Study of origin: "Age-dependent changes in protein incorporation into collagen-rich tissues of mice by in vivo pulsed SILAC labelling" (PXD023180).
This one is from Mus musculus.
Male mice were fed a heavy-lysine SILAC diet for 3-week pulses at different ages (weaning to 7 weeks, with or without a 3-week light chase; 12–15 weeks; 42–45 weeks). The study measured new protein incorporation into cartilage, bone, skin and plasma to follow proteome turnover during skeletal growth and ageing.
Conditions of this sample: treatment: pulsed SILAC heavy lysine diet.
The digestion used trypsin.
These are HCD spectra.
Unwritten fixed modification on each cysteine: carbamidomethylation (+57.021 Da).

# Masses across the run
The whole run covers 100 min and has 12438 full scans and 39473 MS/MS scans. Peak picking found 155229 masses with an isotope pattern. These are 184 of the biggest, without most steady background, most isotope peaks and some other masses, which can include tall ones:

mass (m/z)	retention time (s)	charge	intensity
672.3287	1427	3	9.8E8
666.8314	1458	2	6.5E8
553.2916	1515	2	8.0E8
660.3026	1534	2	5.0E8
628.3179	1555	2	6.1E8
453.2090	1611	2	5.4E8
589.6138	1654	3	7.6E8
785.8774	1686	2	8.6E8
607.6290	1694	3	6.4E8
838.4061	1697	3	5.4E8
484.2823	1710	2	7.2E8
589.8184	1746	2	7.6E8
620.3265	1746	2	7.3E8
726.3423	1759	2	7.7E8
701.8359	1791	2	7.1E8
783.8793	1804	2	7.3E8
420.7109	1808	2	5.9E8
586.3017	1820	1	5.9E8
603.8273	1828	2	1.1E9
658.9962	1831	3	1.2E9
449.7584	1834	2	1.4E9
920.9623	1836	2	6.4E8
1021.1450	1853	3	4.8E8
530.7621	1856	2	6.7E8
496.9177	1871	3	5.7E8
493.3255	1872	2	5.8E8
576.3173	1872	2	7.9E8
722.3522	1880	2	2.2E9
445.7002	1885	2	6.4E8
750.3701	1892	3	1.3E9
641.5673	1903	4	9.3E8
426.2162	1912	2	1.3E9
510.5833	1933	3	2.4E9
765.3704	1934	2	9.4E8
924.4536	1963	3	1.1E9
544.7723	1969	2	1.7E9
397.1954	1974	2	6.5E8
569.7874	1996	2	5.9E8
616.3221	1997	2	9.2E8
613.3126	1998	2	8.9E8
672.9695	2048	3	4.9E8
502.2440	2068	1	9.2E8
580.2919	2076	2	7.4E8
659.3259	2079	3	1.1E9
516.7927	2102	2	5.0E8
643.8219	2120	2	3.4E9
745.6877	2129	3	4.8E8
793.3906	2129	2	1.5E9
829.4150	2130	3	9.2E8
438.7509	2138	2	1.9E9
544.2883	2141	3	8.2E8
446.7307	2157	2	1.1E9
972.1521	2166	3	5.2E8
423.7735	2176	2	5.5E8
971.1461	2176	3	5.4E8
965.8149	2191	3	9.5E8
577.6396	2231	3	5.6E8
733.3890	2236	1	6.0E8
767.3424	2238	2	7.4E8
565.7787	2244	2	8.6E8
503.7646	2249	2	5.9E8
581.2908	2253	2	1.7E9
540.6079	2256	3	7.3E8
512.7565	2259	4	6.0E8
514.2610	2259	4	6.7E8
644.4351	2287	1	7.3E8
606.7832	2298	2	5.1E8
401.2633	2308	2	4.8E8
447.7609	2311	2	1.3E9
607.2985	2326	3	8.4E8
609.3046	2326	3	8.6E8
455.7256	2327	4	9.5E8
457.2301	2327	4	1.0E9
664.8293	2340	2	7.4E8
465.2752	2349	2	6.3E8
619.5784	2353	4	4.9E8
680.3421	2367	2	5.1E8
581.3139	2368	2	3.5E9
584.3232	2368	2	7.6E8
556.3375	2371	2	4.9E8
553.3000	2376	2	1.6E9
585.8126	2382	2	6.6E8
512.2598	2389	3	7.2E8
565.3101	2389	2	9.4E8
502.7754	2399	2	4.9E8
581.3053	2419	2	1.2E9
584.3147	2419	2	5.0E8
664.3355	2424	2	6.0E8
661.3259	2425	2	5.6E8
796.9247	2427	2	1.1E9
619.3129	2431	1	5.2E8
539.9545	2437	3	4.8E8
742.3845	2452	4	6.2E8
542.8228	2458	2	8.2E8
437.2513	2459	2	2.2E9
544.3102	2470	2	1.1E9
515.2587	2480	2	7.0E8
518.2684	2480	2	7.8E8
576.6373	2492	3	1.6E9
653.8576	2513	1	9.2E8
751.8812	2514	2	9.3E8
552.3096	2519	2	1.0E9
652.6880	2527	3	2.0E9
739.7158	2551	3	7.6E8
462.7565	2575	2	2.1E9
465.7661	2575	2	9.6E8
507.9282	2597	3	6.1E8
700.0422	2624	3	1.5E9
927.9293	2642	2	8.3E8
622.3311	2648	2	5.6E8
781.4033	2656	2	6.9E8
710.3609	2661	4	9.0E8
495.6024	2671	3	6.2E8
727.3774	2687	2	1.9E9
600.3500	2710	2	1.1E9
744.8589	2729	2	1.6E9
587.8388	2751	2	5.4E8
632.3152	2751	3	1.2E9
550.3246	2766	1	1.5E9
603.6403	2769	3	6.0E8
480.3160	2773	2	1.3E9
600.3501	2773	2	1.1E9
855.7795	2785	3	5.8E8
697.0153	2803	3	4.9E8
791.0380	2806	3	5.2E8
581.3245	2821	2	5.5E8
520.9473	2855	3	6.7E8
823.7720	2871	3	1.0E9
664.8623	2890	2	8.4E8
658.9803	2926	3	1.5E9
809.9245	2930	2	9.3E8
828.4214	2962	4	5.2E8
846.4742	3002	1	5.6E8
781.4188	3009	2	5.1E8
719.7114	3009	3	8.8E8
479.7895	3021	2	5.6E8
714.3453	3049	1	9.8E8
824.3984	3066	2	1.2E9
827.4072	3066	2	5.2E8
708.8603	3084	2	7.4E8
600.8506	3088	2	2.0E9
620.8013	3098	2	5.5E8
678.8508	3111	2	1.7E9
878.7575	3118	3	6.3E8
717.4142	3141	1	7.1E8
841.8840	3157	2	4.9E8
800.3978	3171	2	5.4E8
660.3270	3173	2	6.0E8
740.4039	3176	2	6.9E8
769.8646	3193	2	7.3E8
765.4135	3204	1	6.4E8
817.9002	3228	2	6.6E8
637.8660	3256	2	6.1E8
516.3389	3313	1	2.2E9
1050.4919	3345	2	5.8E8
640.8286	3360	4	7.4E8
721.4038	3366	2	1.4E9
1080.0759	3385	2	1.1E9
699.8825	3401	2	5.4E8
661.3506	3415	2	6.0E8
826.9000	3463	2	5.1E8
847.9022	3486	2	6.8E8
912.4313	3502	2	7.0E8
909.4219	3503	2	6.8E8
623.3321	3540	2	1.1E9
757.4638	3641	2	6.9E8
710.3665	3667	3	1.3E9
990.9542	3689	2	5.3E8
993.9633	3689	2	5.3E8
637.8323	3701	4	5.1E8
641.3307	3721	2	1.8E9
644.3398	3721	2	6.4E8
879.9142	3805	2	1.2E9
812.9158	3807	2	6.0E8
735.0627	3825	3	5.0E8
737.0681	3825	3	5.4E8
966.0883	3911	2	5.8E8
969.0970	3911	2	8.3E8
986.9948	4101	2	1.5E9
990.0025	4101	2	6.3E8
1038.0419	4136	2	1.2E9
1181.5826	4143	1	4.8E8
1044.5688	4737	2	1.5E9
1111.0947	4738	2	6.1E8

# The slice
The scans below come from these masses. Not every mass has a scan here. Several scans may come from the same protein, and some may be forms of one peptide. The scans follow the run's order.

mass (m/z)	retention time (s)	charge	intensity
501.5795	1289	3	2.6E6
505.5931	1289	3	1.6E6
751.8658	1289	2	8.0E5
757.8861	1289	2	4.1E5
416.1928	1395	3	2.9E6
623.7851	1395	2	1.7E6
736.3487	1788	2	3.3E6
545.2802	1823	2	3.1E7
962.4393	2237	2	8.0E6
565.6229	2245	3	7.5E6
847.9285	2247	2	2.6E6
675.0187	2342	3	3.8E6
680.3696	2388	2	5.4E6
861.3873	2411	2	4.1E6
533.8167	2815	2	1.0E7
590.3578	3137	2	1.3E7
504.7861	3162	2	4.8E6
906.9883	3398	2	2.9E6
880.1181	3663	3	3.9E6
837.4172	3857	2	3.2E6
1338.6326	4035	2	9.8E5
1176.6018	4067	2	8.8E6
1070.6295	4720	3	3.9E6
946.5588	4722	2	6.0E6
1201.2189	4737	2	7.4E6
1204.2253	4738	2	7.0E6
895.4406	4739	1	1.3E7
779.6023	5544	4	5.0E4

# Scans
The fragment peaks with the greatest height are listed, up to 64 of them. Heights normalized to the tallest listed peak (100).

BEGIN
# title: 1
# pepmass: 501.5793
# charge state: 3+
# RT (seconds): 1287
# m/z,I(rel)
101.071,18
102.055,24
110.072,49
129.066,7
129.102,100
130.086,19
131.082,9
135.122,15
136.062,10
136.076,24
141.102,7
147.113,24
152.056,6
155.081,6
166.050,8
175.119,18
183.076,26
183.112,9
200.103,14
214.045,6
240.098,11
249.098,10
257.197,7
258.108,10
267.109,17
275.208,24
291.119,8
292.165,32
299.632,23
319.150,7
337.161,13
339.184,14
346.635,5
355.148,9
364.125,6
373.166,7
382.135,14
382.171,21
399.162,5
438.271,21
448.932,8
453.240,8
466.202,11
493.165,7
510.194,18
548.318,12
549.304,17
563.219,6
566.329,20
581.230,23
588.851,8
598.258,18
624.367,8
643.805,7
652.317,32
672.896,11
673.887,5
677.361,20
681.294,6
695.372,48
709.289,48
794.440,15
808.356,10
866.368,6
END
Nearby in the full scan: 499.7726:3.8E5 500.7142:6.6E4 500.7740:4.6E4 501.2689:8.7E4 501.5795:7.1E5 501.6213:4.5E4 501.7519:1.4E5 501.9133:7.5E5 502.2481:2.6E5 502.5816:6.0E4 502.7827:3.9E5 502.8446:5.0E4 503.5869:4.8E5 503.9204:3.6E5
Peptide: AQHEDQVEQYKK 0.99
Fragment assignments:
| m/z | ion |
|---|---|
| 129.10 | y(1)-H2O |
| 110.07 | H immonium |
| 695.37 | y(5) |
| 709.29 | b(6) |
| 652.32 | y(10)++ |
| 292.17 | internal YK |
| 183.08 | b(2)-NH3 |
| 275.21 | y(2) |
| 102.06 | E immonium |
| 147.11 | y(1) |
| 136.08 | Y immonium |
| 581.23 | b(5) |
| 438.27 | y(3) |
| 677.36 | y(5)-H2O |
| 566.33 | y(4) |
| 130.09 | y(1)-NH3 |
| 101.07 | Q immonium |
| 510.19 | internal QHED |
| 267.11 | internal HE |
| 549.30 | y(4)-NH3 |
| 794.44 | y(6) |
| 200.10 | b(2) |
| 339.18 | y(5)-H2O++ |
| 382.14 | internal HED |
| 337.16 | b(3) |
| 548.32 | y(4)-H2O |
| 240.10 | internal EQ-H2O |
| 466.20 | b(4) |
| 808.36 | b(7) |
| 249.10 | internal HE-H2O |
| 258.11 | internal EQ |
| 355.15 | b(6)++ |
| 453.24 | y(7)-NH3++ |
| 291.12 | b(5)++ |
| 257.20 | y(2)-H2O |
| 319.15 | b(3)-H2O |
| 643.81 | y(10)-NH3++ |
| 364.13 | internal HED-H2O |
| 563.22 | b(5)-H2O |
| 681.29 | a(6) |
| 346.64 | b(6)-NH3++ |

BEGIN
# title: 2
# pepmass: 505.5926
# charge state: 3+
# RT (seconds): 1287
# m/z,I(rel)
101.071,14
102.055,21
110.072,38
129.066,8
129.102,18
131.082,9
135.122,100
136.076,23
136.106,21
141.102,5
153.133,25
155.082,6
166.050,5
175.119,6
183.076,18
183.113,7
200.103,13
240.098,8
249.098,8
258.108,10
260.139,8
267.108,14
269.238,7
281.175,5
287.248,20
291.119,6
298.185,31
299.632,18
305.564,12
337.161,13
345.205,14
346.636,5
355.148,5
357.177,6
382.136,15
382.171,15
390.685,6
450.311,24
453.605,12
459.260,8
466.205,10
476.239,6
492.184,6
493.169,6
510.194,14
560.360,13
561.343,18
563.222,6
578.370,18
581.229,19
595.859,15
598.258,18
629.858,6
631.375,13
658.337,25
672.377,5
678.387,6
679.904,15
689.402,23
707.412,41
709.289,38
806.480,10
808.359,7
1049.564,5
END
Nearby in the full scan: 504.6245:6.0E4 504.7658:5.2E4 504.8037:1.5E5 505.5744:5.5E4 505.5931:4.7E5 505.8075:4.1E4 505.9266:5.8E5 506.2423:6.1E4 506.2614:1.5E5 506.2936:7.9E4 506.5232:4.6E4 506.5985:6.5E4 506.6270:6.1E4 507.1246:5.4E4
Against scan 1, this peptide measures about 12.04 Da heavier. The peaks in common include scan 1's b(2), b(3), b(4), b(5), b(5)++, b(6), b(6)++ and b(7). Shifted by that mass: scan 1's y(2) to 287.25, y(3) to 450.31, y(4) to 578.37, y(5) to 707.41, y(6) to 806.48.
Peptide: AQHEDQVEQYK[Label:13C(6)]K[Label:13C(6)] 0.99
Fragment assignments:
| m/z | ion |
|---|---|
| 135.12 | y(1)-H2O |
| 707.41 | y(5) |
| 110.07 | H immonium |
| 709.29 | b(6) |
| 298.19 | internal YK[Label:13C(6)] |
| 153.13 | y(1) |
| 658.34 | y(10)++ |
| 450.31 | y(3) |
| 689.40 | y(5)-H2O |
| 136.08 | Y immonium |
| 102.06 | E immonium |
| 136.11 | y(1)-NH3 |
| 287.25 | y(2) |
| 581.23 | b(5) |
| 183.08 | b(2)-NH3 |
| 578.37 | y(4) |
| 561.34 | y(4)-NH3 |
| 382.14 | internal HED |
| 101.07 | Q immonium |
| 267.11 | internal HE |
| 345.21 | y(5)-H2O++ |
| 510.19 | internal QHED |
| 337.16 | b(3) |
| 200.10 | b(2) |
| 560.36 | y(4)-H2O |
| 258.11 | internal EQ |
| 806.48 | y(6) |
| 466.21 | b(4) |
| 240.10 | internal EQ-H2O |
| 249.10 | internal HE-H2O |
| 459.26 | y(7)-NH3++ |
| 808.36 | b(7) |
| 269.24 | y(2)-H2O |
| 563.22 | b(5)-H2O |
| 291.12 | b(5)++ |
| 357.18 | internal QVE |
| 346.64 | b(6)-NH3++ |
| 355.15 | b(6)++ |
| 1049.56 | y(8) |
| 281.18 | y(4)-NH3++ |

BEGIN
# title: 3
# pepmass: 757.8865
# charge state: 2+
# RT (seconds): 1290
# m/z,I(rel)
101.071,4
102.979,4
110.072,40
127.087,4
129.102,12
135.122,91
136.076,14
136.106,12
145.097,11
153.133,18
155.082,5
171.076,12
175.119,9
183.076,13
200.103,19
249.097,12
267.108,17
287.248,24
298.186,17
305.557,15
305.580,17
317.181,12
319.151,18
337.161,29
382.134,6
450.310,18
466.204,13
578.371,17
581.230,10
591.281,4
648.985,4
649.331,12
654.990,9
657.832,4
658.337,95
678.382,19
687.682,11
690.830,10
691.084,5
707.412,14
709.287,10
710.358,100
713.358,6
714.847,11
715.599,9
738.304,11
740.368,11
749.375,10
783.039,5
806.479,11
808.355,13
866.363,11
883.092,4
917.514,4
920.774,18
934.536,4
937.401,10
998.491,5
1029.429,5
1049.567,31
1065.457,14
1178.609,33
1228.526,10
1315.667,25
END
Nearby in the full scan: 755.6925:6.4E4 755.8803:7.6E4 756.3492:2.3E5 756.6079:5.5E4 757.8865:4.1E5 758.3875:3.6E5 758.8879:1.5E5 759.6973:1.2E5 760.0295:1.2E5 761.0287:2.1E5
The same neutral mass as scan 2, at another charge and at about the same time. The peaks in common include that scan's y(1), y(2), y(3), y(4), y(5), y(6), y(8) and y(10)++.
Peptide: AQHEDQVEQYK[Label:13C(6)]K[Label:13C(6)] 0.99
Fragment assignments:
| m/z | ion |
|---|---|
| 658.34 | y(10)++ |
| 135.12 | y(1)-H2O |
| 110.07 | H immonium |
| 1178.61 | y(9) |
| 1049.57 | y(8) |
| 337.16 | b(3) |
| 1315.67 | y(10) |
| 287.25 | y(2) |
| 200.10 | b(2) |
| 450.31 | y(3) |
| 153.13 | y(1) |
| 319.15 | b(3)-H2O |
| 267.11 | internal HE |
| 298.19 | internal YK[Label:13C(6)] |
| 578.37 | y(4) |
| 1065.46 | b(9) |
| 707.41 | y(5) |
| 136.08 | Y immonium |
| 808.36 | b(7) |
| 183.08 | b(2)-NH3 |
| 466.20 | b(4) |
| 649.33 | y(10)-H2O++ |
| 249.10 | internal HE-H2O |
| 136.11 | y(1)-NH3 |
| 806.48 | y(6) |
| 749.38 | prec-NH3++ |
| 937.40 | b(8) |
| 709.29 | b(6) |
| 1228.53 | b(10) |
| 581.23 | b(5) |
| 382.13 | internal HED |
| 713.36 | y(11)-H2O++ |
| 934.54 | y(7) |
| 101.07 | Q immonium |
| 917.51 | y(7)-NH3 |

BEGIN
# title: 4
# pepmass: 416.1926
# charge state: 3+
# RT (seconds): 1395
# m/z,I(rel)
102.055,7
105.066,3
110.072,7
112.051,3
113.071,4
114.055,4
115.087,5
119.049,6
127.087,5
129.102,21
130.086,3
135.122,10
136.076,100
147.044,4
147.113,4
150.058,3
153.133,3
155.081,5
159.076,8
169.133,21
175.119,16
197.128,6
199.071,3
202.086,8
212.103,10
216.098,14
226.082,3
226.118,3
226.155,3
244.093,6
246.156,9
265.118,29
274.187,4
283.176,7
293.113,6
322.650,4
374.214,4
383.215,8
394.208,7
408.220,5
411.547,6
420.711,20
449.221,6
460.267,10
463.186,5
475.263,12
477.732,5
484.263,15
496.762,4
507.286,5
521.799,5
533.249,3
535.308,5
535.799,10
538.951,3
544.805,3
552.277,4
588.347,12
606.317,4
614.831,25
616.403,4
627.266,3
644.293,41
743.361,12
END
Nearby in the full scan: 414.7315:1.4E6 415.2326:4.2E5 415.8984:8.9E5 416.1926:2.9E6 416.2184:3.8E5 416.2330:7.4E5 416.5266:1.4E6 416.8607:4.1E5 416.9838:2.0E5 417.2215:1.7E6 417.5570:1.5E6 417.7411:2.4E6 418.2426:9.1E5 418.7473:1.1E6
Peptide: YEGGPVCTHAR 0.99
Fragment assignments:
| m/z | ion |
|---|---|
| 136.08 | Y immonium |
| 644.29 | y(5) |
| 265.12 | a(2) |
| 169.13 | internal PV-CO |
| 420.71 | y(7)++ |
| 175.12 | y(1) |
| 484.26 | y(4) |
| 743.36 | y(6) |
| 212.10 | internal GGP |
| 246.16 | y(2) |
| 383.22 | y(3) |
| 110.07 | H immonium |
| 102.06 | E immonium |
| 449.22 | y(8)++ |
| 293.11 | b(2) |
| 244.09 | internal EGG |
| 197.13 | internal PV |
| 477.73 | y(9)++ |
| 155.08 | internal GP |
| 127.09 | internal GP-CO |
| 322.65 | y(5)++ |
| 226.08 | internal EGG-H2O |
| 533.25 | y(10)-H2O++ |
| 627.27 | y(5)-NH3 |

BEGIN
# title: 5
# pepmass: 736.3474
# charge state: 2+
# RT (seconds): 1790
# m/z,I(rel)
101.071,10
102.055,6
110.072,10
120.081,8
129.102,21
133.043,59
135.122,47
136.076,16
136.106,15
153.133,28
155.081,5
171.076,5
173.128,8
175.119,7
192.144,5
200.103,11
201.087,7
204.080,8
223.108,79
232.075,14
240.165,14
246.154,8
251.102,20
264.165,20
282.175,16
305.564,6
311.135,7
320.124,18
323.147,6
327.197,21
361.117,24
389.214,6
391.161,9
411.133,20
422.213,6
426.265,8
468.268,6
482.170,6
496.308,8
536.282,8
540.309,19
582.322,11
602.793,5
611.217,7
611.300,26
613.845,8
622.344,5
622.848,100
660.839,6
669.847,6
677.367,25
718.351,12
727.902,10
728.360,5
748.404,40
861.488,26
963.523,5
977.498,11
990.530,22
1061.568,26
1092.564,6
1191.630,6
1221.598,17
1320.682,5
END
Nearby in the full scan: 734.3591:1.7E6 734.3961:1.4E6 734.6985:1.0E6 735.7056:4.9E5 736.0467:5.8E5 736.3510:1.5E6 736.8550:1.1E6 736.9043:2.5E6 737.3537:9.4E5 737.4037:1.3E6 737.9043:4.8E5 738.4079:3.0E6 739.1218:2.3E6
Peptide: SYCAEIAHNVSSK[Label:13C(6)] 0.99
Fragment assignments:
| m/z | ion |
|---|---|
| 223.11 | a(2) |
| 133.04 | C(cam) immonium |
| 135.12 | y(1)-H2O |
| 748.40 | y(7) |
| 153.13 | y(1) |
| 861.49 | y(8) |
| 611.30 | y(11)++ |
| 1061.57 | y(10) |
| 677.37 | y(6) |
| 361.12 | internal CAE |
| 990.53 | y(9) |
| 327.20 | y(3) |
| 411.13 | b(3) |
| 251.10 | b(2) |
| 540.31 | y(5) |
| 1221.60 | y(11) |
| 136.08 | Y immonium |
| 136.11 | y(1)-NH3 |
| 232.08 | internal CA |
| 240.17 | y(2) |
| 110.07 | H immonium |
| 204.08 | internal CA-CO |
| 426.27 | y(4) |
| 201.09 | internal AE |
| 611.22 | b(5) |
| 323.15 | internal AHN |
| 102.06 | E immonium |
| 422.21 | internal AHNV |
| 482.17 | b(4) |
| 602.79 | y(11)-NH3++ |

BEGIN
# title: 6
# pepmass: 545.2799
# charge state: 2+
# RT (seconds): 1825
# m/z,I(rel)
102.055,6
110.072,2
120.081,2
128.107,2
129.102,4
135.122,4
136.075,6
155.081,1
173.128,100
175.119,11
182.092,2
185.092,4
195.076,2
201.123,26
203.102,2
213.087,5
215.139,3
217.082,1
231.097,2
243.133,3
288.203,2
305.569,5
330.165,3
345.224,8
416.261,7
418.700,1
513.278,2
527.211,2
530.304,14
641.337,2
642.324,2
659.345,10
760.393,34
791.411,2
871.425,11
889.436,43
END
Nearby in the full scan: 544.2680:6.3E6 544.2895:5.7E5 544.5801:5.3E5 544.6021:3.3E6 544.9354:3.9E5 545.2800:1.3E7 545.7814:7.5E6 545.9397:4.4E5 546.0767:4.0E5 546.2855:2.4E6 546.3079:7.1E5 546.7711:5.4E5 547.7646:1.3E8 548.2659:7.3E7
Peptide: SLETENAGLR 0.99
Fragment assignments:
| m/z | ion |
|---|---|
| 173.13 | a(2) |
| 889.44 | y(8) |
| 760.39 | y(7) |
| 201.12 | b(2) |
| 530.30 | y(5) |
| 871.43 | y(8)-H2O |
| 175.12 | y(1) |
| 659.35 | y(6) |
| 345.22 | y(3) |
| 416.26 | y(4) |
| 102.06 | E immonium |
| 213.09 | internal ET-H2O |
| 215.14 | internal LE-CO |
| 330.17 | b(3) |
| 243.13 | internal LE |
| 231.10 | internal ET |
| 513.28 | y(5)-NH3 |
| 288.20 | y(2) |
| 203.10 | internal ET-CO |
| 641.34 | y(6)-H2O |
| 642.32 | y(6)-NH3 |

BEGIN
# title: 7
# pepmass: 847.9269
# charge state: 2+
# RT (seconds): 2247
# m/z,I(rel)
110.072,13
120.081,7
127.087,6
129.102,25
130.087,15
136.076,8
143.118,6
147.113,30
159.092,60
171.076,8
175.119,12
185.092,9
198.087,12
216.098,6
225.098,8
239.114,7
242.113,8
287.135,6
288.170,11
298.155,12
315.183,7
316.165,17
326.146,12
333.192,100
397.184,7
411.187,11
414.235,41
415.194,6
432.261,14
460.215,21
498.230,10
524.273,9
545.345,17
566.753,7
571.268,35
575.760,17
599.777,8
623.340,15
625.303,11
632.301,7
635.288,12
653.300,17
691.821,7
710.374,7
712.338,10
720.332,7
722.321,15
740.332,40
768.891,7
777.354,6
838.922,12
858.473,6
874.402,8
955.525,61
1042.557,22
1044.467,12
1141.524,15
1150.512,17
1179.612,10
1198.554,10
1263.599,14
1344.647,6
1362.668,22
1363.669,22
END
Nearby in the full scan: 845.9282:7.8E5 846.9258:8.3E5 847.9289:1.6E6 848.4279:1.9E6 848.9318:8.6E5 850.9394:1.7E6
Peptide: ASGAGATHSPPTDLVWK 0.99
Fragment assignments:
| m/z | ion |
|---|---|
| 333.19 | y(2) |
| 955.53 | y(8) |
| 159.09 | W immonium |
| 740.33 | b(9) |
| 147.11 | y(1) |
| 129.10 | y(1)-H2O |
| 1363.67 | b(15) isotope |
| 1362.67 | b(15) |
| 1042.56 | y(9) |
| 1150.51 | b(13) |
| 575.76 | b(13)++ |
| 653.30 | b(8) |
| 316.17 | y(2)-NH3 |
| 545.35 | y(4) |
| 623.34 | internal PPTDLV |
| 130.09 | y(1)-NH3 |
| 722.32 | b(9)-H2O |
| 1263.60 | b(14) |
| 432.26 | y(3) |
| 110.07 | H immonium |
| 198.09 | b(3)-H2O |
| 326.15 | b(5)-H2O |
| 838.92 | prec-H2O++ |
| 635.29 | b(8)-H2O |
| 411.19 | internal PPTD |
| 625.30 | a(8) |
| 712.34 | a(9) |
| 1179.61 | y(10) |
| 498.23 | b(7)-H2O |
| 524.27 | internal PPTDL |
| 185.09 | internal SP |
| 225.10 | internal HS |
| 315.18 | y(2)-H2O |
| 632.30 | b(14)++ |
| 768.89 | y(15)++ |
| 397.18 | b(6)-H2O |
| 566.75 | b(13)-H2O++ |
| 239.11 | internal TH |
| 216.10 | b(3) |
| 415.19 | b(6) |
| 287.14 | b(4) |
| 858.47 | y(7) |
| 1344.65 | b(15)-H2O |

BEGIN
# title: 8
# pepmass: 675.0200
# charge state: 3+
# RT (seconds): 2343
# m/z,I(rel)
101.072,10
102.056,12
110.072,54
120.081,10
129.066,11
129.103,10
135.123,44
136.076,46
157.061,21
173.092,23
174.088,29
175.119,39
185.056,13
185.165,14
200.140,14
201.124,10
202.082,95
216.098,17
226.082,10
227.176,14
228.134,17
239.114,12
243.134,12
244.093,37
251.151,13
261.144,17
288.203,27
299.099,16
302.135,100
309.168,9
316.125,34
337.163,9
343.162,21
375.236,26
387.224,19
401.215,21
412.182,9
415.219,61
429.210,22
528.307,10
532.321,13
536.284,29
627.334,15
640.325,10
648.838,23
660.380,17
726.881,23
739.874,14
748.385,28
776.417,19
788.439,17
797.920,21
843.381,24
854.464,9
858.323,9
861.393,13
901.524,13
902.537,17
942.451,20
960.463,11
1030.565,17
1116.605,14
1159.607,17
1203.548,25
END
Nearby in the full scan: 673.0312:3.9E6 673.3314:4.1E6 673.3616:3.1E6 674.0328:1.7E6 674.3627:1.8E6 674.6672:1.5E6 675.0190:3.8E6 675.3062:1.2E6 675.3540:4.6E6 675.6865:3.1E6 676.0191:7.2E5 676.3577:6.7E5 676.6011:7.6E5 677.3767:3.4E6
Peptide: NSNLVGAAHEELQQSR[Deamidated]IR 0.90
Fragment assignments:
| m/z | ion |
|---|---|
| 202.08 | b(2) |
| 110.07 | H immonium |
| 175.12 | y(1) |
| 316.13 | b(3) |
| 174.09 | a(2) |
| 748.39 | y(13)++ |
| 288.20 | y(2) |
| 648.84 | y(10)++ |
| 429.21 | b(4) |
| 797.92 | y(14)++ |
| 401.22 | a(4) |
| 788.44 | y(6) |
| 1030.57 | y(8) |
| 1159.61 | y(9) |
| 660.38 | y(5) |
| 228.13 | internal VGA |
| 299.10 | b(3)-NH3 |
| 739.87 | y(13)-NH3++ |
| 185.06 | b(2)-NH3 |
| 532.32 | y(4) |
| 901.52 | y(7) |
| 102.06 | E immonium |
| 101.07 | Q immonium |
| 640.33 | y(10)-NH3++ |
| 337.16 | internal GAAH |
| 854.46 | y(15)++ |
| 412.18 | b(4)-NH3 |

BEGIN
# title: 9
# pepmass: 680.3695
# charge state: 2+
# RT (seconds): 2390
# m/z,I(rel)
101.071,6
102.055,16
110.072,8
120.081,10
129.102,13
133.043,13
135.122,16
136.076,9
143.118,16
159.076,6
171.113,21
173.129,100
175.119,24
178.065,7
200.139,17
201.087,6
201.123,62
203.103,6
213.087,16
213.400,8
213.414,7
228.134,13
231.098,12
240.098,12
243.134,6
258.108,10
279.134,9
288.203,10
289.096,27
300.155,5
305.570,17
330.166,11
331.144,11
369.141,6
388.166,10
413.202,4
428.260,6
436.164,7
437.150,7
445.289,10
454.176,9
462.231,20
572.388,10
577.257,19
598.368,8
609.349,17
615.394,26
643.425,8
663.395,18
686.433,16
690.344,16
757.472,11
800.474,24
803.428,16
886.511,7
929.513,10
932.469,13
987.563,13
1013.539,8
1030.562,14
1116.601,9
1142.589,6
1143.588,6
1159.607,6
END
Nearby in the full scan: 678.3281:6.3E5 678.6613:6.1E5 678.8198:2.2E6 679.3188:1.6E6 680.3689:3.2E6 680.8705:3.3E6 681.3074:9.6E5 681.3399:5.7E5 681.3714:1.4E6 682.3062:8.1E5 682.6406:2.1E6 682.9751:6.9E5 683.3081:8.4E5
Against scan 6, the neutral mass is about 270.18 Da heavier. Recurring here: that scan's b(2), b(3), y(1) and y(2). Shifted by that mass: that scan's y(3) to 615.39 (y(5) here), y(4) to 686.43 (y(6) here), y(5) to 800.47 (y(7) here), y(6) to 929.51 (y(8) here), y(7) to 1030.56 (y(9) here).
Peptide: SLETENAGLR[Deamidated]LR 0.90
Fragment assignments:
| m/z | ion |
|---|---|
| 173.13 | a(2) |
| 201.12 | b(2) |
| 615.39 | y(5) |
| 175.12 | y(1) |
| 800.47 | y(7) |
| 686.43 | y(6) |
| 102.06 | E immonium |
| 1030.56 | y(9) |
| 330.17 | b(3) |
| 929.51 | y(8) |
| 445.29 | y(3) |
| 288.20 | y(2) |
| 1013.54 | y(9)-NH3 |
| 598.37 | y(5)-NH3 |
| 1143.59 | y(10)-NH3 isotope |
| 428.26 | y(3)-NH3 |
| 1142.59 | y(10)-NH3 |
| 1159.61 | y(10) |
| 413.20 | b(4)-H2O |

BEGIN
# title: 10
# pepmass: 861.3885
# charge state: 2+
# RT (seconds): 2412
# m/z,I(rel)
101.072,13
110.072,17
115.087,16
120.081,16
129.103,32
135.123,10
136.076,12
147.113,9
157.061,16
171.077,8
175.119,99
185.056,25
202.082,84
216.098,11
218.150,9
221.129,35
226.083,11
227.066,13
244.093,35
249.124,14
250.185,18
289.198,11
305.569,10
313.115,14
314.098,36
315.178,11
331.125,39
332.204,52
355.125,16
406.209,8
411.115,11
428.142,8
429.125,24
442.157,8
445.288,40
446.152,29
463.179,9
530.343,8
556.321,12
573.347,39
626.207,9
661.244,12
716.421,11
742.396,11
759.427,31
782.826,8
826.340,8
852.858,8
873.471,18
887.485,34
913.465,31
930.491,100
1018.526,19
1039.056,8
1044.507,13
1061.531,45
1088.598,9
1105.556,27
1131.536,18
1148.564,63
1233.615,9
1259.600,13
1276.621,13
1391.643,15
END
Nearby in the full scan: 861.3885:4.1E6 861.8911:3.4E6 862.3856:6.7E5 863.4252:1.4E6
Peptide: SNEDQSMGNWQIR[Deamidated]R 0.90
Fragment assignments:
| m/z | ion |
|---|---|
| 930.49 | y(7) |
| 175.12 | y(1) |
| 202.08 | b(2) |
| 1148.56 | y(9) |
| 332.20 | y(2) |
| 1061.53 | y(8) |
| 445.29 | y(3) |
| 573.35 | y(4) |
| 331.13 | b(3) |
| 314.10 | b(3)-NH3 |
| 244.09 | internal NE |
| 759.43 | y(5) |
| 913.47 | y(7)-NH3 |
| 446.15 | b(4) |
| 185.06 | b(2)-NH3 |
| 429.13 | b(4)-NH3 |
| 1131.54 | y(9)-NH3 |
| 873.47 | y(6) |
| 1391.64 | y(11) |
| 313.12 | b(3)-H2O |
| 1276.62 | y(10) |
| 1044.51 | y(8)-NH3 |
| 101.07 | Q immonium |
| 1259.60 | y(10)-NH3 |
| 661.24 | b(6) |
| 556.32 | y(4)-NH3 |
| 742.40 | y(5)-NH3 |
| 315.18 | y(2)-NH3 |
| 226.08 | internal NE-H2O |
| 216.10 | internal QS |
| 428.14 | b(4)-H2O |

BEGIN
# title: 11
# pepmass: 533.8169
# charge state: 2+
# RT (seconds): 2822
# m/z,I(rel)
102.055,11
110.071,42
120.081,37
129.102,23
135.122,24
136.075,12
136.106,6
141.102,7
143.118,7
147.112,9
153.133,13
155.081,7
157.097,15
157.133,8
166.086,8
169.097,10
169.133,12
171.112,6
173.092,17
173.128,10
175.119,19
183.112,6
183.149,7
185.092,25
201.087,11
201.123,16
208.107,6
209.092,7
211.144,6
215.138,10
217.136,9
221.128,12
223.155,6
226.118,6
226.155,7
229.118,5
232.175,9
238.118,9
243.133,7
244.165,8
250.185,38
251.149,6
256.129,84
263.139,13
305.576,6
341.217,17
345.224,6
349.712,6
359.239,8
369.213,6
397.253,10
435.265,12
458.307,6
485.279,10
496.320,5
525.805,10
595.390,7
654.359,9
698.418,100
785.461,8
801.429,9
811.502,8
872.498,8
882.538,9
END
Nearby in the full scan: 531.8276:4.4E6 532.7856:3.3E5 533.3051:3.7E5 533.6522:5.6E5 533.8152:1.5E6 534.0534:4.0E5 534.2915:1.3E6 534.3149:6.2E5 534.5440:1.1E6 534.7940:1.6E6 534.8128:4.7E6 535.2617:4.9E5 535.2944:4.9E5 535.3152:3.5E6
Peptide: SPAIPLEALR 0.98
Fragment assignments:
| m/z | ion |
|---|---|
| 698.42 | y(6) |
| 256.13 | b(3) |
| 185.09 | b(2) |
| 175.12 | y(1) |
| 341.22 | a(4) |
| 157.10 | a(2) |
| 102.06 | E immonium |
| 397.25 | y(7)-H2O++ |
| 238.12 | b(3)-H2O |
| 882.54 | y(8) |
| 359.24 | y(3) |
| 811.50 | y(7) |
| 369.21 | b(4) |
| 349.71 | y(6)++ |

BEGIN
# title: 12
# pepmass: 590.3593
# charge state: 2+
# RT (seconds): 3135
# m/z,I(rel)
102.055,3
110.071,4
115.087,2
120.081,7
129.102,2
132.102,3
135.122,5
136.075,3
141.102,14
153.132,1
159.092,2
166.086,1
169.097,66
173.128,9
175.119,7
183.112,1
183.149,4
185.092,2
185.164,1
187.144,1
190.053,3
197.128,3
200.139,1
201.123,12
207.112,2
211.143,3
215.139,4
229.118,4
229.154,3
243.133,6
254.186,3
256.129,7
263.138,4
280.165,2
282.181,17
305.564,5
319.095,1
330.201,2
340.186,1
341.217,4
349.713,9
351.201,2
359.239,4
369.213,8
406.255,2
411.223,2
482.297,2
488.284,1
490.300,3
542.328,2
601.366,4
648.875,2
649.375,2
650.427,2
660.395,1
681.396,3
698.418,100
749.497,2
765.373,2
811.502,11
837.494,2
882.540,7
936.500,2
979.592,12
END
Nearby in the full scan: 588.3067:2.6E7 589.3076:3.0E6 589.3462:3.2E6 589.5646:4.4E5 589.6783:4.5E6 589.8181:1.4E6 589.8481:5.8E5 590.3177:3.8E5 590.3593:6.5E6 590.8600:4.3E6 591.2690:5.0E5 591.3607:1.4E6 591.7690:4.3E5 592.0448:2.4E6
Compared with scan 11, this peptide measures about 113.08 Da heavier. The peaks in common include that scan's y(1), y(3), y(6), y(6)++, y(7) and y(8). Shifted by that mass: scan 11's b(3) to 369.21 (b(4) here), b(4) to 482.30 (b(5) here).
Peptide: LSPAIPLEALR 0.99
Fragment assignments:
| m/z | ion |
|---|---|
| 698.42 | y(6) |
| 169.10 | internal PA |
| 282.18 | internal PAI |
| 141.10 | internal PA-CO |
| 201.12 | b(2) |
| 979.59 | y(9) |
| 811.50 | y(7) |
| 349.71 | y(6)++ |
| 173.13 | a(2) |
| 369.21 | b(4) |
| 882.54 | y(8) |
| 256.13 | internal SPA |
| 175.12 | y(1) |
| 243.13 | internal LE |
| 601.37 | y(5) |
| 341.22 | a(4) |
| 359.24 | y(3) |
| 215.14 | internal LE-CO |
| 183.15 | internal IP-CO |
| 490.30 | y(9)++ |
| 102.06 | E immonium |
| 681.40 | y(6)-NH3 |
| 211.14 | internal IP |
| 351.20 | b(4)-H2O |
| 411.22 | internal PLEA |
| 406.26 | y(7)++ |
| 482.30 | b(5) |
| 185.09 | internal SP |
| 280.17 | b(3)-H2O |
| 183.11 | b(2)-H2O |
| 340.19 | internal PLE |
| 488.28 | y(4) |

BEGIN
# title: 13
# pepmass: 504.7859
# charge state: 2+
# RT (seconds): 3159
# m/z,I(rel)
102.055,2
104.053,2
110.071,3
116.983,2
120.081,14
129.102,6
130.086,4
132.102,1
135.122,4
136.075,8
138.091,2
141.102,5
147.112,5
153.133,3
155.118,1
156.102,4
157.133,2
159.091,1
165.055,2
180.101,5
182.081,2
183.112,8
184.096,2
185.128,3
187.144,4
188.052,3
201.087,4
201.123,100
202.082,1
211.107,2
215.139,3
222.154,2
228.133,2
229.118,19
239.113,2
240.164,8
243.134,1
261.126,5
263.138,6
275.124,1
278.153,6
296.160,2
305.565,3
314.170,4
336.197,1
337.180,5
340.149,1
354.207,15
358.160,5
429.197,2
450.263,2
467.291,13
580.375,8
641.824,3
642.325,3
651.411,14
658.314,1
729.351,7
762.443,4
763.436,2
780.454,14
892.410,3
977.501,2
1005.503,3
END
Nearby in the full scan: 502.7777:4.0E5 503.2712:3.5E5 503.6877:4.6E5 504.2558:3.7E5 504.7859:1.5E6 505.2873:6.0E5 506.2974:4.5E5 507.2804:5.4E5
Peptide: DLEALLNSK[Label:13C(6)] 0.99
Fragment assignments:
| m/z | ion |
|---|---|
| 201.12 | a(2) |
| 229.12 | b(2) |
| 354.21 | y(3) |
| 651.41 | y(6) |
| 780.45 | y(7) |
| 467.29 | y(4) |
| 580.38 | y(5) |
| 240.16 | y(2) |
| 337.18 | y(3)-NH3 |
| 358.16 | b(3) |
| 762.44 | y(7)-H2O |
| 314.17 | internal LEA |
| 135.12 | y(1)-H2O |
| 201.09 | internal EA |
| 215.14 | internal LE-CO |
| 153.13 | y(1) |
| 185.13 | internal AL |
| 102.06 | E immonium |
| 450.26 | y(4)-NH3 |
| 222.15 | y(2)-H2O |
| 228.13 | internal LN |
| 157.13 | internal AL-CO |
| 296.16 | internal LEA-H2O |
| 429.20 | b(4) |
| 211.11 | b(2)-H2O |
| 202.08 | internal NS |
| 243.13 | internal LE |
| 336.20 | y(3)-H2O |
| 340.15 | b(3)-H2O |

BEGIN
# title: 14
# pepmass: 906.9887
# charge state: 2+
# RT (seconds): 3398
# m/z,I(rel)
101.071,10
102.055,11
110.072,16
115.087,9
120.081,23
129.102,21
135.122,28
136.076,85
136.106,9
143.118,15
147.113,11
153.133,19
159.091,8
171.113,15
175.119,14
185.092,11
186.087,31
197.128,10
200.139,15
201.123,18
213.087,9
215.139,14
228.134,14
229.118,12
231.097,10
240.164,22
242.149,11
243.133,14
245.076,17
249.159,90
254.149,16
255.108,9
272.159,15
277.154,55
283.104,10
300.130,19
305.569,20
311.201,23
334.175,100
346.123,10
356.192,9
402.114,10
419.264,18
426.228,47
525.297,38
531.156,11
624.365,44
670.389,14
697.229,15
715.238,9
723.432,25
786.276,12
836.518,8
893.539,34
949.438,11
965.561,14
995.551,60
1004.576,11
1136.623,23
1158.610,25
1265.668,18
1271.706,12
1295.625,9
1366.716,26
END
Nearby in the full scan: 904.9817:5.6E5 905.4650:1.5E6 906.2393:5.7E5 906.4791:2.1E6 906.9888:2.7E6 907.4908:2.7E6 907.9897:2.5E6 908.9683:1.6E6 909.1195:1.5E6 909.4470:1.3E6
Peptide: YLGLTEDQGLVVVDASK[Label:13C(6)] 0.99
Fragment assignments:
| m/z | ion |
|---|---|
| 334.18 | b(3) |
| 249.16 | a(2) |
| 136.08 | Y immonium |
| 277.15 | b(2) |
| 426.23 | y(4) |
| 624.37 | y(6) |
| 525.30 | y(5) |
| 893.54 | y(9) |
| 186.09 | internal QG |
| 135.12 | y(1)-H2O |
| 1366.72 | y(13) |
| 723.43 | y(7) |
| 311.20 | y(3) |
| 1136.62 | y(11) |
| 240.16 | y(2) |
| 153.13 | y(1) |
| 1265.67 | y(12) |
| 245.08 | internal ED |
| 254.15 | internal GLT-H2O |
| 272.16 | internal GLT |
| 143.12 | internal LG-CO |
| 171.11 | internal LG |
| 215.14 | internal LT |
| 1004.58 | y(10)-NH3 |
| 102.06 | E immonium |
| 101.07 | Q immonium |
| 346.12 | internal TED |
| 197.13 | internal LT-H2O |
| 231.10 | internal TE |
| 213.09 | internal TE-H2O |
| 136.11 | y(1)-NH3 |
| 836.52 | y(8) |

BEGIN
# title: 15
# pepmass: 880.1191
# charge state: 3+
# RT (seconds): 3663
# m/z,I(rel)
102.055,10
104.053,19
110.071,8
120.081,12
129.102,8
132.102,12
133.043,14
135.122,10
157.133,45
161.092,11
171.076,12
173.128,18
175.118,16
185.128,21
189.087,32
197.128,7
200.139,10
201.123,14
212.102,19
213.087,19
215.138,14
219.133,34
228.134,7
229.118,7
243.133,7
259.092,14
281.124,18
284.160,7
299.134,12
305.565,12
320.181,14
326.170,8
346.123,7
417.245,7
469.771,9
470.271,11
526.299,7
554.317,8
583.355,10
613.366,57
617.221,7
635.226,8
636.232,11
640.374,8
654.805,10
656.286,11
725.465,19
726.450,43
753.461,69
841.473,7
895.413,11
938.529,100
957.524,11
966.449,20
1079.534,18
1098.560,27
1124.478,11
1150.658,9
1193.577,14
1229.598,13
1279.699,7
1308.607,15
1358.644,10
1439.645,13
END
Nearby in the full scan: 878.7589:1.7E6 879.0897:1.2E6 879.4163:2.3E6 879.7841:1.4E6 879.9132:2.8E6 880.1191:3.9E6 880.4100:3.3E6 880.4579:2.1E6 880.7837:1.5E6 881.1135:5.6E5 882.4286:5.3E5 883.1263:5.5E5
Peptide: ERAILGLPNSVEEMCPDIPVLER as its M+1 isotope 0.99
Fragment assignments:
| m/z | ion |
|---|---|
| 938.53 | y(8) |
| 753.46 | b(7) |
| 613.37 | y(5) |
| 157.13 | internal AI-CO |
| 726.45 | y(6) |
| 1098.56 | y(9) |
| 185.13 | internal AI |
| 725.47 | a(7) |
| 213.09 | internal PD |
| 212.10 | internal PN |
| 104.05 | M immonium |
| 281.12 | internal PNS-H2O |
| 175.12 | y(1) |
| 133.04 | C(cam) immonium |
| 259.09 | internal EE |
| 201.12 | internal VE-CO |
| 215.14 | internal LE-CO |
| 1229.60 | y(10) |
| 299.13 | internal PNS |
| 656.29 | internal PNSVEE |
| 470.27 | b(4) |
| 583.36 | b(5) |
| 1358.64 | y(11) |
| 102.06 | a(1) |
| 469.77 | y(8)++ |
| 1150.66 | b(11) |
| 640.37 | b(6) |
| 326.17 | internal PDI |
| 841.47 | y(7) |
| 1279.70 | b(12) |
| 243.13 | internal LE |
| 197.13 | internal PV |
| 526.30 | b(10)++ |
| 417.25 | y(3) |
| 229.12 | internal VE |

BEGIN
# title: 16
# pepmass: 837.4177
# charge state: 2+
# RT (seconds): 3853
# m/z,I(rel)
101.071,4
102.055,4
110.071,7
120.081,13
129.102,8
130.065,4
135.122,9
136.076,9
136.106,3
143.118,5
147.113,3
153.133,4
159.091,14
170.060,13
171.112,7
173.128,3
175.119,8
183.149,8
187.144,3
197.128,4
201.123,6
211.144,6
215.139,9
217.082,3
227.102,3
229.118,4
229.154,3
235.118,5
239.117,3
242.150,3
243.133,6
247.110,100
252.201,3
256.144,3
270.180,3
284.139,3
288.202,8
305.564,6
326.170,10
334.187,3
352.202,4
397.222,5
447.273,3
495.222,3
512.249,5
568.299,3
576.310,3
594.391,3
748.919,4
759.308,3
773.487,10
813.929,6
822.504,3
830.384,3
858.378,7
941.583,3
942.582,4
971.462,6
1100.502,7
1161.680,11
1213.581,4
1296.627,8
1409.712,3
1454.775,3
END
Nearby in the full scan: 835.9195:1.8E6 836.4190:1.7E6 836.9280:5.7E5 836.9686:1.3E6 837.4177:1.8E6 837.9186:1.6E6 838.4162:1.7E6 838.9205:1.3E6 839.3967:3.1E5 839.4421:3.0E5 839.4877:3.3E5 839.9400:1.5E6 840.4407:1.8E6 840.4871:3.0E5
Peptide: YTEMPHVIEITLPM 0.99
Fragment assignments:
| m/z | ion |
|---|---|
| 247.11 | y(2) |
| 136.08 | Y immonium |
| 1296.63 | b(11)-H2O |
| 858.38 | b(7) |
| 1100.50 | b(9) |
| 110.07 | H immonium |
| 971.46 | b(8) |
| 1213.58 | b(10) |
| 102.06 | E immonium |
| 830.38 | a(7) |
| 759.31 | b(6) |
| 576.31 | internal PHVIE |
| 1409.71 | y(12) |
| 334.19 | internal PHV |

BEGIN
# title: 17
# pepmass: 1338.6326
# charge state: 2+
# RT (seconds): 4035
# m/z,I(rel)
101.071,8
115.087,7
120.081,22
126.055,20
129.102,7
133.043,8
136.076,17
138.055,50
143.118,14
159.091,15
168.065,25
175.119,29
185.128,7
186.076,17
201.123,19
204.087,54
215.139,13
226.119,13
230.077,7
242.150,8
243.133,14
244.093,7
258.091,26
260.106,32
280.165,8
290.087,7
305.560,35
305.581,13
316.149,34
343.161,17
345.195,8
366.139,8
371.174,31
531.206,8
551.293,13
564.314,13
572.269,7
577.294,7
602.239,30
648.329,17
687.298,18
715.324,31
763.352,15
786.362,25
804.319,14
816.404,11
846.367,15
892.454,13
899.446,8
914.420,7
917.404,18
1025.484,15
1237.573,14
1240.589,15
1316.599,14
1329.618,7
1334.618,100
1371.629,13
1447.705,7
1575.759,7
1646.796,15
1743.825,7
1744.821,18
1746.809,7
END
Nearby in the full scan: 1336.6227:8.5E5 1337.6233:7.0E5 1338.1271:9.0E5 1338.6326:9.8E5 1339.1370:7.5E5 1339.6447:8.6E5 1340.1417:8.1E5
Peptide: IAMPCLCAIAGALPPDYVDASYSSK[Label:13C(6)] 0.90
Fragment assignments:
| m/z | ion |
|---|---|
| 1334.62 | y(12) |
| 715.32 | internal PCLCAI |
| 371.17 | internal PCL |
| 602.24 | internal PCLCA |
| 917.40 | b(8) |
| 687.30 | internal PPDYVD |
| 648.33 | y(6) |
| 136.08 | Y immonium |
| 1646.80 | y(16) |
| 1025.48 | y(9) |
| 763.35 | y(7) |
| 846.37 | b(7) |
| 1316.60 | y(12)-H2O |
| 1237.57 | y(11) |
| 531.21 | internal PCLC |
| 242.15 | internal IAG |
| 133.04 | C(cam) immonium |
| 185.13 | b(2) |
| 1447.71 | y(13) |
| 1575.76 | y(15) |
| 577.29 | y(5) |
| 572.27 | internal PPDYV |

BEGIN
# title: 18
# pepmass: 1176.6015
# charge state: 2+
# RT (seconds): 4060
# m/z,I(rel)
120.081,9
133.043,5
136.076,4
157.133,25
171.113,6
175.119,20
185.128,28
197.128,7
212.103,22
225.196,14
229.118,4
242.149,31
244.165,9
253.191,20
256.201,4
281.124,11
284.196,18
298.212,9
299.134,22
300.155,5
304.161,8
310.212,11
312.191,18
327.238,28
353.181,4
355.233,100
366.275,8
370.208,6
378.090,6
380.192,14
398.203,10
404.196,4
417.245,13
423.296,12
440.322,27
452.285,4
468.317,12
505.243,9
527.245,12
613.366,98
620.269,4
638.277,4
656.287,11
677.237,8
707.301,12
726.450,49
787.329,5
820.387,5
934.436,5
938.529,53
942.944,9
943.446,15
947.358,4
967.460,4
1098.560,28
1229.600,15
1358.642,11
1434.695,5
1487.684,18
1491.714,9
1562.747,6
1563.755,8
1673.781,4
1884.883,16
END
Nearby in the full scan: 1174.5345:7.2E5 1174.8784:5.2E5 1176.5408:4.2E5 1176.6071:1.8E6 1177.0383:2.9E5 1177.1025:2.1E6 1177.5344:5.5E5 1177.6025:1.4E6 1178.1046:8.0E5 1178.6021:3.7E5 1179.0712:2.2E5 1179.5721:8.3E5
Peptide: AILGLPNSVEEMCPDIPVLER 0.99
Fragment assignments:
| m/z | ion |
|---|---|
| 355.23 | b(4) |
| 613.37 | y(5) |
| 938.53 | y(8) |
| 726.45 | y(6) |
| 327.24 | a(4) |
| 185.13 | b(2) |
| 1098.56 | y(9) |
| 440.32 | a(5) |
| 157.13 | a(2) |
| 299.13 | internal PNS |
| 212.10 | internal PN |
| 175.12 | y(1) |
| 284.20 | internal ILG |
| 1487.68 | y(12) |
| 1884.88 | y(16) |
| 1229.60 | y(10) |
| 943.45 | y(16)++ isotope |
| 417.25 | y(3) |
| 468.32 | b(5) |
| 527.25 | internal PNSVE |
| 423.30 | internal IPVL |
| 310.21 | internal IPV |
| 281.12 | internal PNS-H2O |
| 656.29 | internal PNSVEE |
| 1358.64 | y(11) |
| 398.20 | internal PNSV |
| 942.94 | y(16)++ |
| 298.21 | b(3) |
| 304.16 | y(2) |
| 197.13 | internal PV |
| 171.11 | internal LG |
| 934.44 | y(16)-NH3++ |
| 133.04 | C(cam) immonium |
| 1673.78 | y(14) |
| 229.12 | internal VE |

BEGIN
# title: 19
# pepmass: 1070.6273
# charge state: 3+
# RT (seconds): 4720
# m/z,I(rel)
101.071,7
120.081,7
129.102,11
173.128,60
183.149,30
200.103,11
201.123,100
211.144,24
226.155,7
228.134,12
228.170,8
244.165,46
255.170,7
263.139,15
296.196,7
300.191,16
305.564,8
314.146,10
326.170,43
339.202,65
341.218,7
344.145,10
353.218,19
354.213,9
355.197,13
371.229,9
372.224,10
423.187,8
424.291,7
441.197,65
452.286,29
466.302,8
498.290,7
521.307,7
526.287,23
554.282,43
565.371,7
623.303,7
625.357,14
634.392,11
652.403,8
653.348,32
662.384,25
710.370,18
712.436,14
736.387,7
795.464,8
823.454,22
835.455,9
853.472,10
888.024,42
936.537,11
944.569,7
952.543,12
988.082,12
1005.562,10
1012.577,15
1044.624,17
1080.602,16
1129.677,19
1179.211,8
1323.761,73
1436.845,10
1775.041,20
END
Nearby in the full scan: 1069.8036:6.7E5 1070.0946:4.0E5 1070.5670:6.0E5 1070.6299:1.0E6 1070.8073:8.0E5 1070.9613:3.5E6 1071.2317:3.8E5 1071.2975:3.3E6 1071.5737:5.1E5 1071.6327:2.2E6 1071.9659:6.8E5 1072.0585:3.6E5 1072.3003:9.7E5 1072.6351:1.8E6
Peptide: SLVPLDDLVGIISLPLQIPTLGKDGALVQPK 0.99
Fragment assignments:
| m/z | ion |
|---|---|
| 201.12 | b(2) |
| 1323.76 | y(13) |
| 339.20 | internal PLQ |
| 441.20 | internal PLDD |
| 173.13 | a(2) |
| 244.17 | y(2) |
| 326.17 | internal PLD |
| 554.28 | internal PLDDL |
| 888.02 | y(17)++ |
| 653.35 | internal PLDDLV |
| 183.15 | internal PL-CO |
| 452.29 | internal LPLQ |
| 662.38 | y(13)++ |
| 211.14 | internal PL |
| 1775.04 | y(17) |
| 1129.68 | y(22)++ |
| 1044.62 | y(20)++ |
| 300.19 | b(3) |
| 1012.58 | y(10) |
| 712.44 | y(7) |
| 625.36 | b(6) |
| 355.20 | y(3)-NH3 |
| 988.08 | y(19)++ |
| 228.13 | internal VQ |
| 952.54 | b(9) |
| 129.10 | y(1)-H2O |
| 344.15 | internal LDD |
| 372.22 | y(3) |
| 853.47 | b(8) |
| 1436.85 | y(14) |
| 354.21 | y(3)-H2O |
| 371.23 | internal GIIS |
| 835.46 | b(8)-H2O |
| 1179.21 | y(23)++ |
| 944.57 | y(18)++ |
| 226.16 | y(2)-H2O |
| 341.22 | internal LVQ |
| 101.07 | Q immonium |

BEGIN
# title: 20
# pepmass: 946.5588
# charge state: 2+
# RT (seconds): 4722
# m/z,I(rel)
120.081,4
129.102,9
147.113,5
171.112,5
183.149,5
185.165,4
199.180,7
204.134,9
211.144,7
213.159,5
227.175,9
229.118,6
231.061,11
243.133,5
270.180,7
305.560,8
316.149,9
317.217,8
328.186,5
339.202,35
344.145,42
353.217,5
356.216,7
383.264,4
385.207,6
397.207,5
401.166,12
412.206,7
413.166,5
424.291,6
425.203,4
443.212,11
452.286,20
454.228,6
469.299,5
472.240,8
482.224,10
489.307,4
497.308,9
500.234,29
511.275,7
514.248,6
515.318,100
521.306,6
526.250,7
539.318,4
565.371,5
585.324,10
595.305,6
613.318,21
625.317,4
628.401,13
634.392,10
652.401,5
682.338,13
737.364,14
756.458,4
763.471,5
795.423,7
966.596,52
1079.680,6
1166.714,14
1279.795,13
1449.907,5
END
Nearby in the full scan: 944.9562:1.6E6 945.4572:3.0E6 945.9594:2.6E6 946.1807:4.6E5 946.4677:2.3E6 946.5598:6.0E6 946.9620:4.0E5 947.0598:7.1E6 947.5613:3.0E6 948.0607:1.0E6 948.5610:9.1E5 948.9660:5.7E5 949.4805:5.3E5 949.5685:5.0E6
Peptide: DDLVGIISLPLQIPTLGK 0.99
Fragment assignments:
| m/z | ion |
|---|---|
| 515.32 | y(5) |
| 966.60 | y(9) |
| 344.15 | b(3) |
| 339.20 | internal PLQ |
| 500.23 | b(5) |
| 613.32 | b(6) |
| 452.29 | internal LPLQ |
| 1166.71 | y(11) |
| 628.40 | y(6) |
| 1279.80 | y(12) |
| 443.21 | b(4) |
| 231.06 | b(2) |
| 585.32 | a(6) |
| 482.22 | b(5)-H2O |
| 497.31 | y(5)-H2O |
| 204.13 | y(2) |
| 316.15 | a(3) |
| 227.18 | internal II |
| 129.10 | y(1)-H2O |
| 472.24 | a(5) |
| 317.22 | y(3) |
| 795.42 | b(8)-H2O |
| 211.14 | internal LP |
| 270.18 | internal LVG |
| 199.18 | internal II-CO |
| 229.12 | internal DL |
| 1079.68 | y(10) |
| 385.21 | internal DLVG |
| 595.31 | b(6)-H2O |
| 213.16 | internal LV |
| 1449.91 | y(14) |
| 147.11 | y(1) |
| 183.15 | internal LP-CO |
| 171.11 | internal GI |
| 328.19 | internal DLV |
| 185.17 | internal LV-CO |
| 425.20 | b(4)-H2O |
| 756.46 | y(7) |
| 383.26 | internal LVGI |

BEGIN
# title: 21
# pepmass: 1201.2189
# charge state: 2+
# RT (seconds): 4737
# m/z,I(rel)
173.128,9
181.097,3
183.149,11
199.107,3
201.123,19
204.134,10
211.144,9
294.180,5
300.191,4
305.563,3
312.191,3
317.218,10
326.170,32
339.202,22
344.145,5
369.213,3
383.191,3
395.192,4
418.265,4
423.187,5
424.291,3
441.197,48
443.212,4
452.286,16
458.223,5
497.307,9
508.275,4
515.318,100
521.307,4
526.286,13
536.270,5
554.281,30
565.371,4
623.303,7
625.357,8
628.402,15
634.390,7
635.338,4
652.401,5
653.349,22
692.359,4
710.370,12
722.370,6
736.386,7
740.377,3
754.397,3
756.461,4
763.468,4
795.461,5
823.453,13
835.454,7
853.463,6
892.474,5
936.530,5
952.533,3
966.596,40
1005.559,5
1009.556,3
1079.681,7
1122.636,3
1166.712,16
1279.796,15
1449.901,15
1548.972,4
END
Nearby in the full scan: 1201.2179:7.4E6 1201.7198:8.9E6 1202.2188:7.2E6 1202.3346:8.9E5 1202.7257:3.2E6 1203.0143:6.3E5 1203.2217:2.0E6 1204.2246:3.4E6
Relative to scan 20, the neutral mass is about 509.32 Da heavier. Recurring here: scan 20's y(5), y(6), y(7), y(9), y(10), y(11), y(12) and y(14). Shifted by that mass: scan 20's b(2) to 740.38 (b(7) here), b(3) to 853.46 (b(8) here), b(4) to 952.53 (b(9) here), b(5) to 1009.56 (b(10) here), b(6) to 1122.64 (b(11) here).
Peptide: SLVPLDDLVGIISLPLQIPTLGK 0.99
Fragment assignments:
| m/z | ion |
|---|---|
| 515.32 | y(5) |
| 441.20 | internal PLDD |
| 966.60 | y(9) |
| 326.17 | internal PLD |
| 554.28 | internal PLDDL |
| 653.35 | internal PLDDLV |
| 339.20 | internal PLQ |
| 201.12 | b(2) |
| 452.29 | internal LPLQ |
| 1166.71 | y(11) |
| 1279.80 | y(12) |
| 628.40 | y(6) |
| 1449.90 | y(14) |
| 183.15 | internal PL-CO |
| 317.22 | y(3) |
| 204.13 | y(2) |
| 173.13 | a(2) |
| 211.14 | internal PL |
| 497.31 | y(5)-H2O |
| 625.36 | b(6) |
| 835.45 | b(8)-H2O |
| 1079.68 | y(10) |
| 853.46 | b(8) |
| 722.37 | b(7)-H2O |
| 344.15 | internal LDD |
| 294.18 | internal IPT-H2O |
| 443.21 | internal DDLV |
| 300.19 | b(3) |
| 418.27 | y(4) |
| 1548.97 | y(15) |
| 756.46 | y(7) |
| 952.53 | b(9) |
| 740.38 | b(7) |
| 369.21 | internal PTLG |
| 1122.64 | b(11) |
| 1009.56 | b(10) |
| 312.19 | internal IPT |
| 199.11 | internal PT |
| 181.10 | internal PT-H2O |

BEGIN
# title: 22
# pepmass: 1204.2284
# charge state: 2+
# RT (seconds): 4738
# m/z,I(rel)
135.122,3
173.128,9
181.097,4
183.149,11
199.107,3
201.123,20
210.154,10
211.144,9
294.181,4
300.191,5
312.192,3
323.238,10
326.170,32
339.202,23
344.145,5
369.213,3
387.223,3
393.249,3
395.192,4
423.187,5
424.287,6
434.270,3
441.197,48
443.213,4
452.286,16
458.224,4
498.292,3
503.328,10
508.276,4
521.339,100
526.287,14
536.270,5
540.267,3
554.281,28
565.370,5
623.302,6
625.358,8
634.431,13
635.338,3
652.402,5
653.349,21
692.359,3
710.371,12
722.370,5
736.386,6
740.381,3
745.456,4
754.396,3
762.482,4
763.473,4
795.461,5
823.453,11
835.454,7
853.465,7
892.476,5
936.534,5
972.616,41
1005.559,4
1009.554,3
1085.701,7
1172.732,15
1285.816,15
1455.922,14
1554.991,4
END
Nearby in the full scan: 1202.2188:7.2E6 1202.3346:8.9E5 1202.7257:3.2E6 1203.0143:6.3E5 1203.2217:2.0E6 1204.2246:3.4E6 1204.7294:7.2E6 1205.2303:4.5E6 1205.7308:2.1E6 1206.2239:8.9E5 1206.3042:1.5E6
Relative to scan 21, this peptide measures about 6.02 Da heavier. Shared peaks include scan 21's b(2), b(3), b(6), b(7), b(8) and b(10). Shifted by that mass: that scan's y(2) to 210.15, y(3) to 323.24, y(4) to 424.29, y(5) to 521.34, y(7) to 762.48.
Peptide: SLVPLDDLVGIISLPLQIPTLGK[Label:13C(6)] 0.99
Fragment assignments:
| m/z | ion |
|---|---|
| 521.34 | y(5) |
| 441.20 | internal PLDD |
| 972.62 | y(9) |
| 326.17 | internal PLD |
| 554.28 | internal PLDDL |
| 339.20 | internal PLQ |
| 653.35 | internal PLDDLV |
| 201.12 | b(2) |
| 452.29 | internal LPLQ |
| 1172.73 | y(11) |
| 1285.82 | y(12) |
| 1455.92 | y(14) |
| 183.15 | internal PL-CO |
| 323.24 | y(3) |
| 503.33 | y(5)-H2O |
| 210.15 | y(2) |
| 173.13 | a(2) |
| 211.14 | internal PL |
| 625.36 | b(6) |
| 835.45 | b(8)-H2O |
| 1085.70 | y(10) |
| 853.47 | b(8) |
| 424.29 | y(4) |
| 344.15 | internal LDD |
| 722.37 | b(7)-H2O |
| 300.19 | b(3) |
| 294.18 | internal IPT-H2O |
| 443.21 | internal DDLV |
| 745.46 | y(7)-NH3 |
| 181.10 | internal PT-H2O |
| 762.48 | y(7) |
| 1554.99 | y(15) |
| 740.38 | b(7) |
| 312.19 | internal IPT |
| 1009.55 | b(10) |
| 199.11 | internal PT |
| 369.21 | internal PTLG |
| 135.12 | y(1)-H2O |

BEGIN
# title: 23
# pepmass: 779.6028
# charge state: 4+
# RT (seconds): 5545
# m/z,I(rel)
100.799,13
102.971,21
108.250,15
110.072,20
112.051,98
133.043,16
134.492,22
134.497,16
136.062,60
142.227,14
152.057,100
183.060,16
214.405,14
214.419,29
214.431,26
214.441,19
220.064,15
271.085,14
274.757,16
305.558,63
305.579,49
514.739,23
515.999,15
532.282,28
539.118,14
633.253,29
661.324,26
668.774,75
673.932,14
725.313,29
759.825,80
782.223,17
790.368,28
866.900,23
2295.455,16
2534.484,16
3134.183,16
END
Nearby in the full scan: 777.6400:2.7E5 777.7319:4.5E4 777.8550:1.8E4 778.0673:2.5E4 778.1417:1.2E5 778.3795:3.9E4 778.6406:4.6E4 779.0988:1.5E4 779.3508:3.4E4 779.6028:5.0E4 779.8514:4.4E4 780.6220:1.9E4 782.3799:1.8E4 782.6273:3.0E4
Peptide: AMLHQEGHMDDALSLTRCQQ[Deamidated]EESQAAR as its M+2 isotope 0.25 or AMLHQEGHMDDALSLTRCQ[Deamidated]QEESQAAR as its M+2 isotope 0.20 or AMLHQEGHMDDALSLTRCQQEESQAAR as its M+3 isotope 0.10 or another sequence or form 0.45
The 1 Da shift has two readings: isotope or deamidation.
Fragment assignments, assuming the first:
| m/z | ion |
|---|---|
| 759.83 | b(14)-H2O++ |
| 668.77 | b(12)++ |
| 725.31 | b(13)++ |
| 633.25 | b(11)++ |
| 532.28 | y(5) |
| 790.37 | y(7) |
| 661.32 | y(6) |
| 110.07 | H immonium |
| 133.04 | C(cam) immonium |

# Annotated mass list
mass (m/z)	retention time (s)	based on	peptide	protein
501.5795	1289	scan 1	AQHEDQVEQYKK	Lmna
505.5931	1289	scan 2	AQHEDQVEQYK[Label:13C(6)]K[Label:13C(6)]	Lmna
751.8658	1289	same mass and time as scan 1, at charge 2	AQHEDQVEQYKK	Lmna
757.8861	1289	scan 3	AQHEDQVEQYK[Label:13C(6)]K[Label:13C(6)]	Lmna
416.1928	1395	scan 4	YEGGPVCTHAR	Ryr1
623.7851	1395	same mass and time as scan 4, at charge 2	YEGGPVCTHAR	Ryr1
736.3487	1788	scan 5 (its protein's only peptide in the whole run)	SYCAEIAHNVSSK[Label:13C(6)]	Rpl32 (rests on one peptide)
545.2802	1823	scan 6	SLETENAGLR	Lmna
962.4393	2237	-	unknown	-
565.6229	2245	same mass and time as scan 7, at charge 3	ASGAGATHSPPTDLVWK	Lmna
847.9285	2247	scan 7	ASGAGATHSPPTDLVWK	Lmna
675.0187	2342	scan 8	NSNLVGAAHEELQQSR[Deamidated]IR	Lmna
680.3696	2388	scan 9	SLETENAGLR[Deamidated]LR	Lmna
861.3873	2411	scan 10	SNEDQSMGNWQIR[Deamidated]R	Lmna
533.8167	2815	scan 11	SPAIPLEALR	Ryr1
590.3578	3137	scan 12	LSPAIPLEALR	Ryr1
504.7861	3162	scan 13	DLEALLNSK[Label:13C(6)]	Lmna
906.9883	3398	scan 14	YLGLTEDQGLVVVDASK[Label:13C(6)]	Ryr1
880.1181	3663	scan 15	ERAILGLPNSVEEMCPDIPVLER as its M+1 isotope	Ryr1
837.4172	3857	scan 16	YTEMPHVIEITLPM	Ryr1
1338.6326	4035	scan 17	IAMPCLCAIAGALPPDYVDASYSSK[Label:13C(6)]	Ryr1
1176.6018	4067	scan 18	AILGLPNSVEEMCPDIPVLER	Ryr1
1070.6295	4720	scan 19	SLVPLDDLVGIISLPLQIPTLGKDGALVQPK	Ryr1
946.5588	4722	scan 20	DDLVGIISLPLQIPTLGK	Ryr1
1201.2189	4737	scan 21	SLVPLDDLVGIISLPLQIPTLGK	Ryr1
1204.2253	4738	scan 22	SLVPLDDLVGIISLPLQIPTLGK[Label:13C(6)]	Ryr1
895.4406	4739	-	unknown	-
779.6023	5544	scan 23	AMLHQEGHMDDALSLTRCQQ[Deamidated]EESQAAR as its M+2 isotope (only a guess)	Ryr1, if the peptide is right

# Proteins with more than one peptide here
- Scans 1, 2, 3, 6, 7, 8, 9, 10 and 13: 7 peptides of Prelamin-A/C (Lmna, P48678). These scans cover residues 51-62, 136-144, 250-261, 281-298, 458-471 and 499-515 of its 665 residues.
- Scans 4, 11, 12, 14, 15, 16, 17, 18, 19, 20, 21 and 22: 11 peptides of Ryanodine receptor 1 (Ryr1, E9PZQ0). These scans cover residues 248-258, 291-307, 1800-1810, 2460-2490, 2699-2723, 3227-3249 and 3264-3277 of its 5035 residues. Scan 23 may belong here too.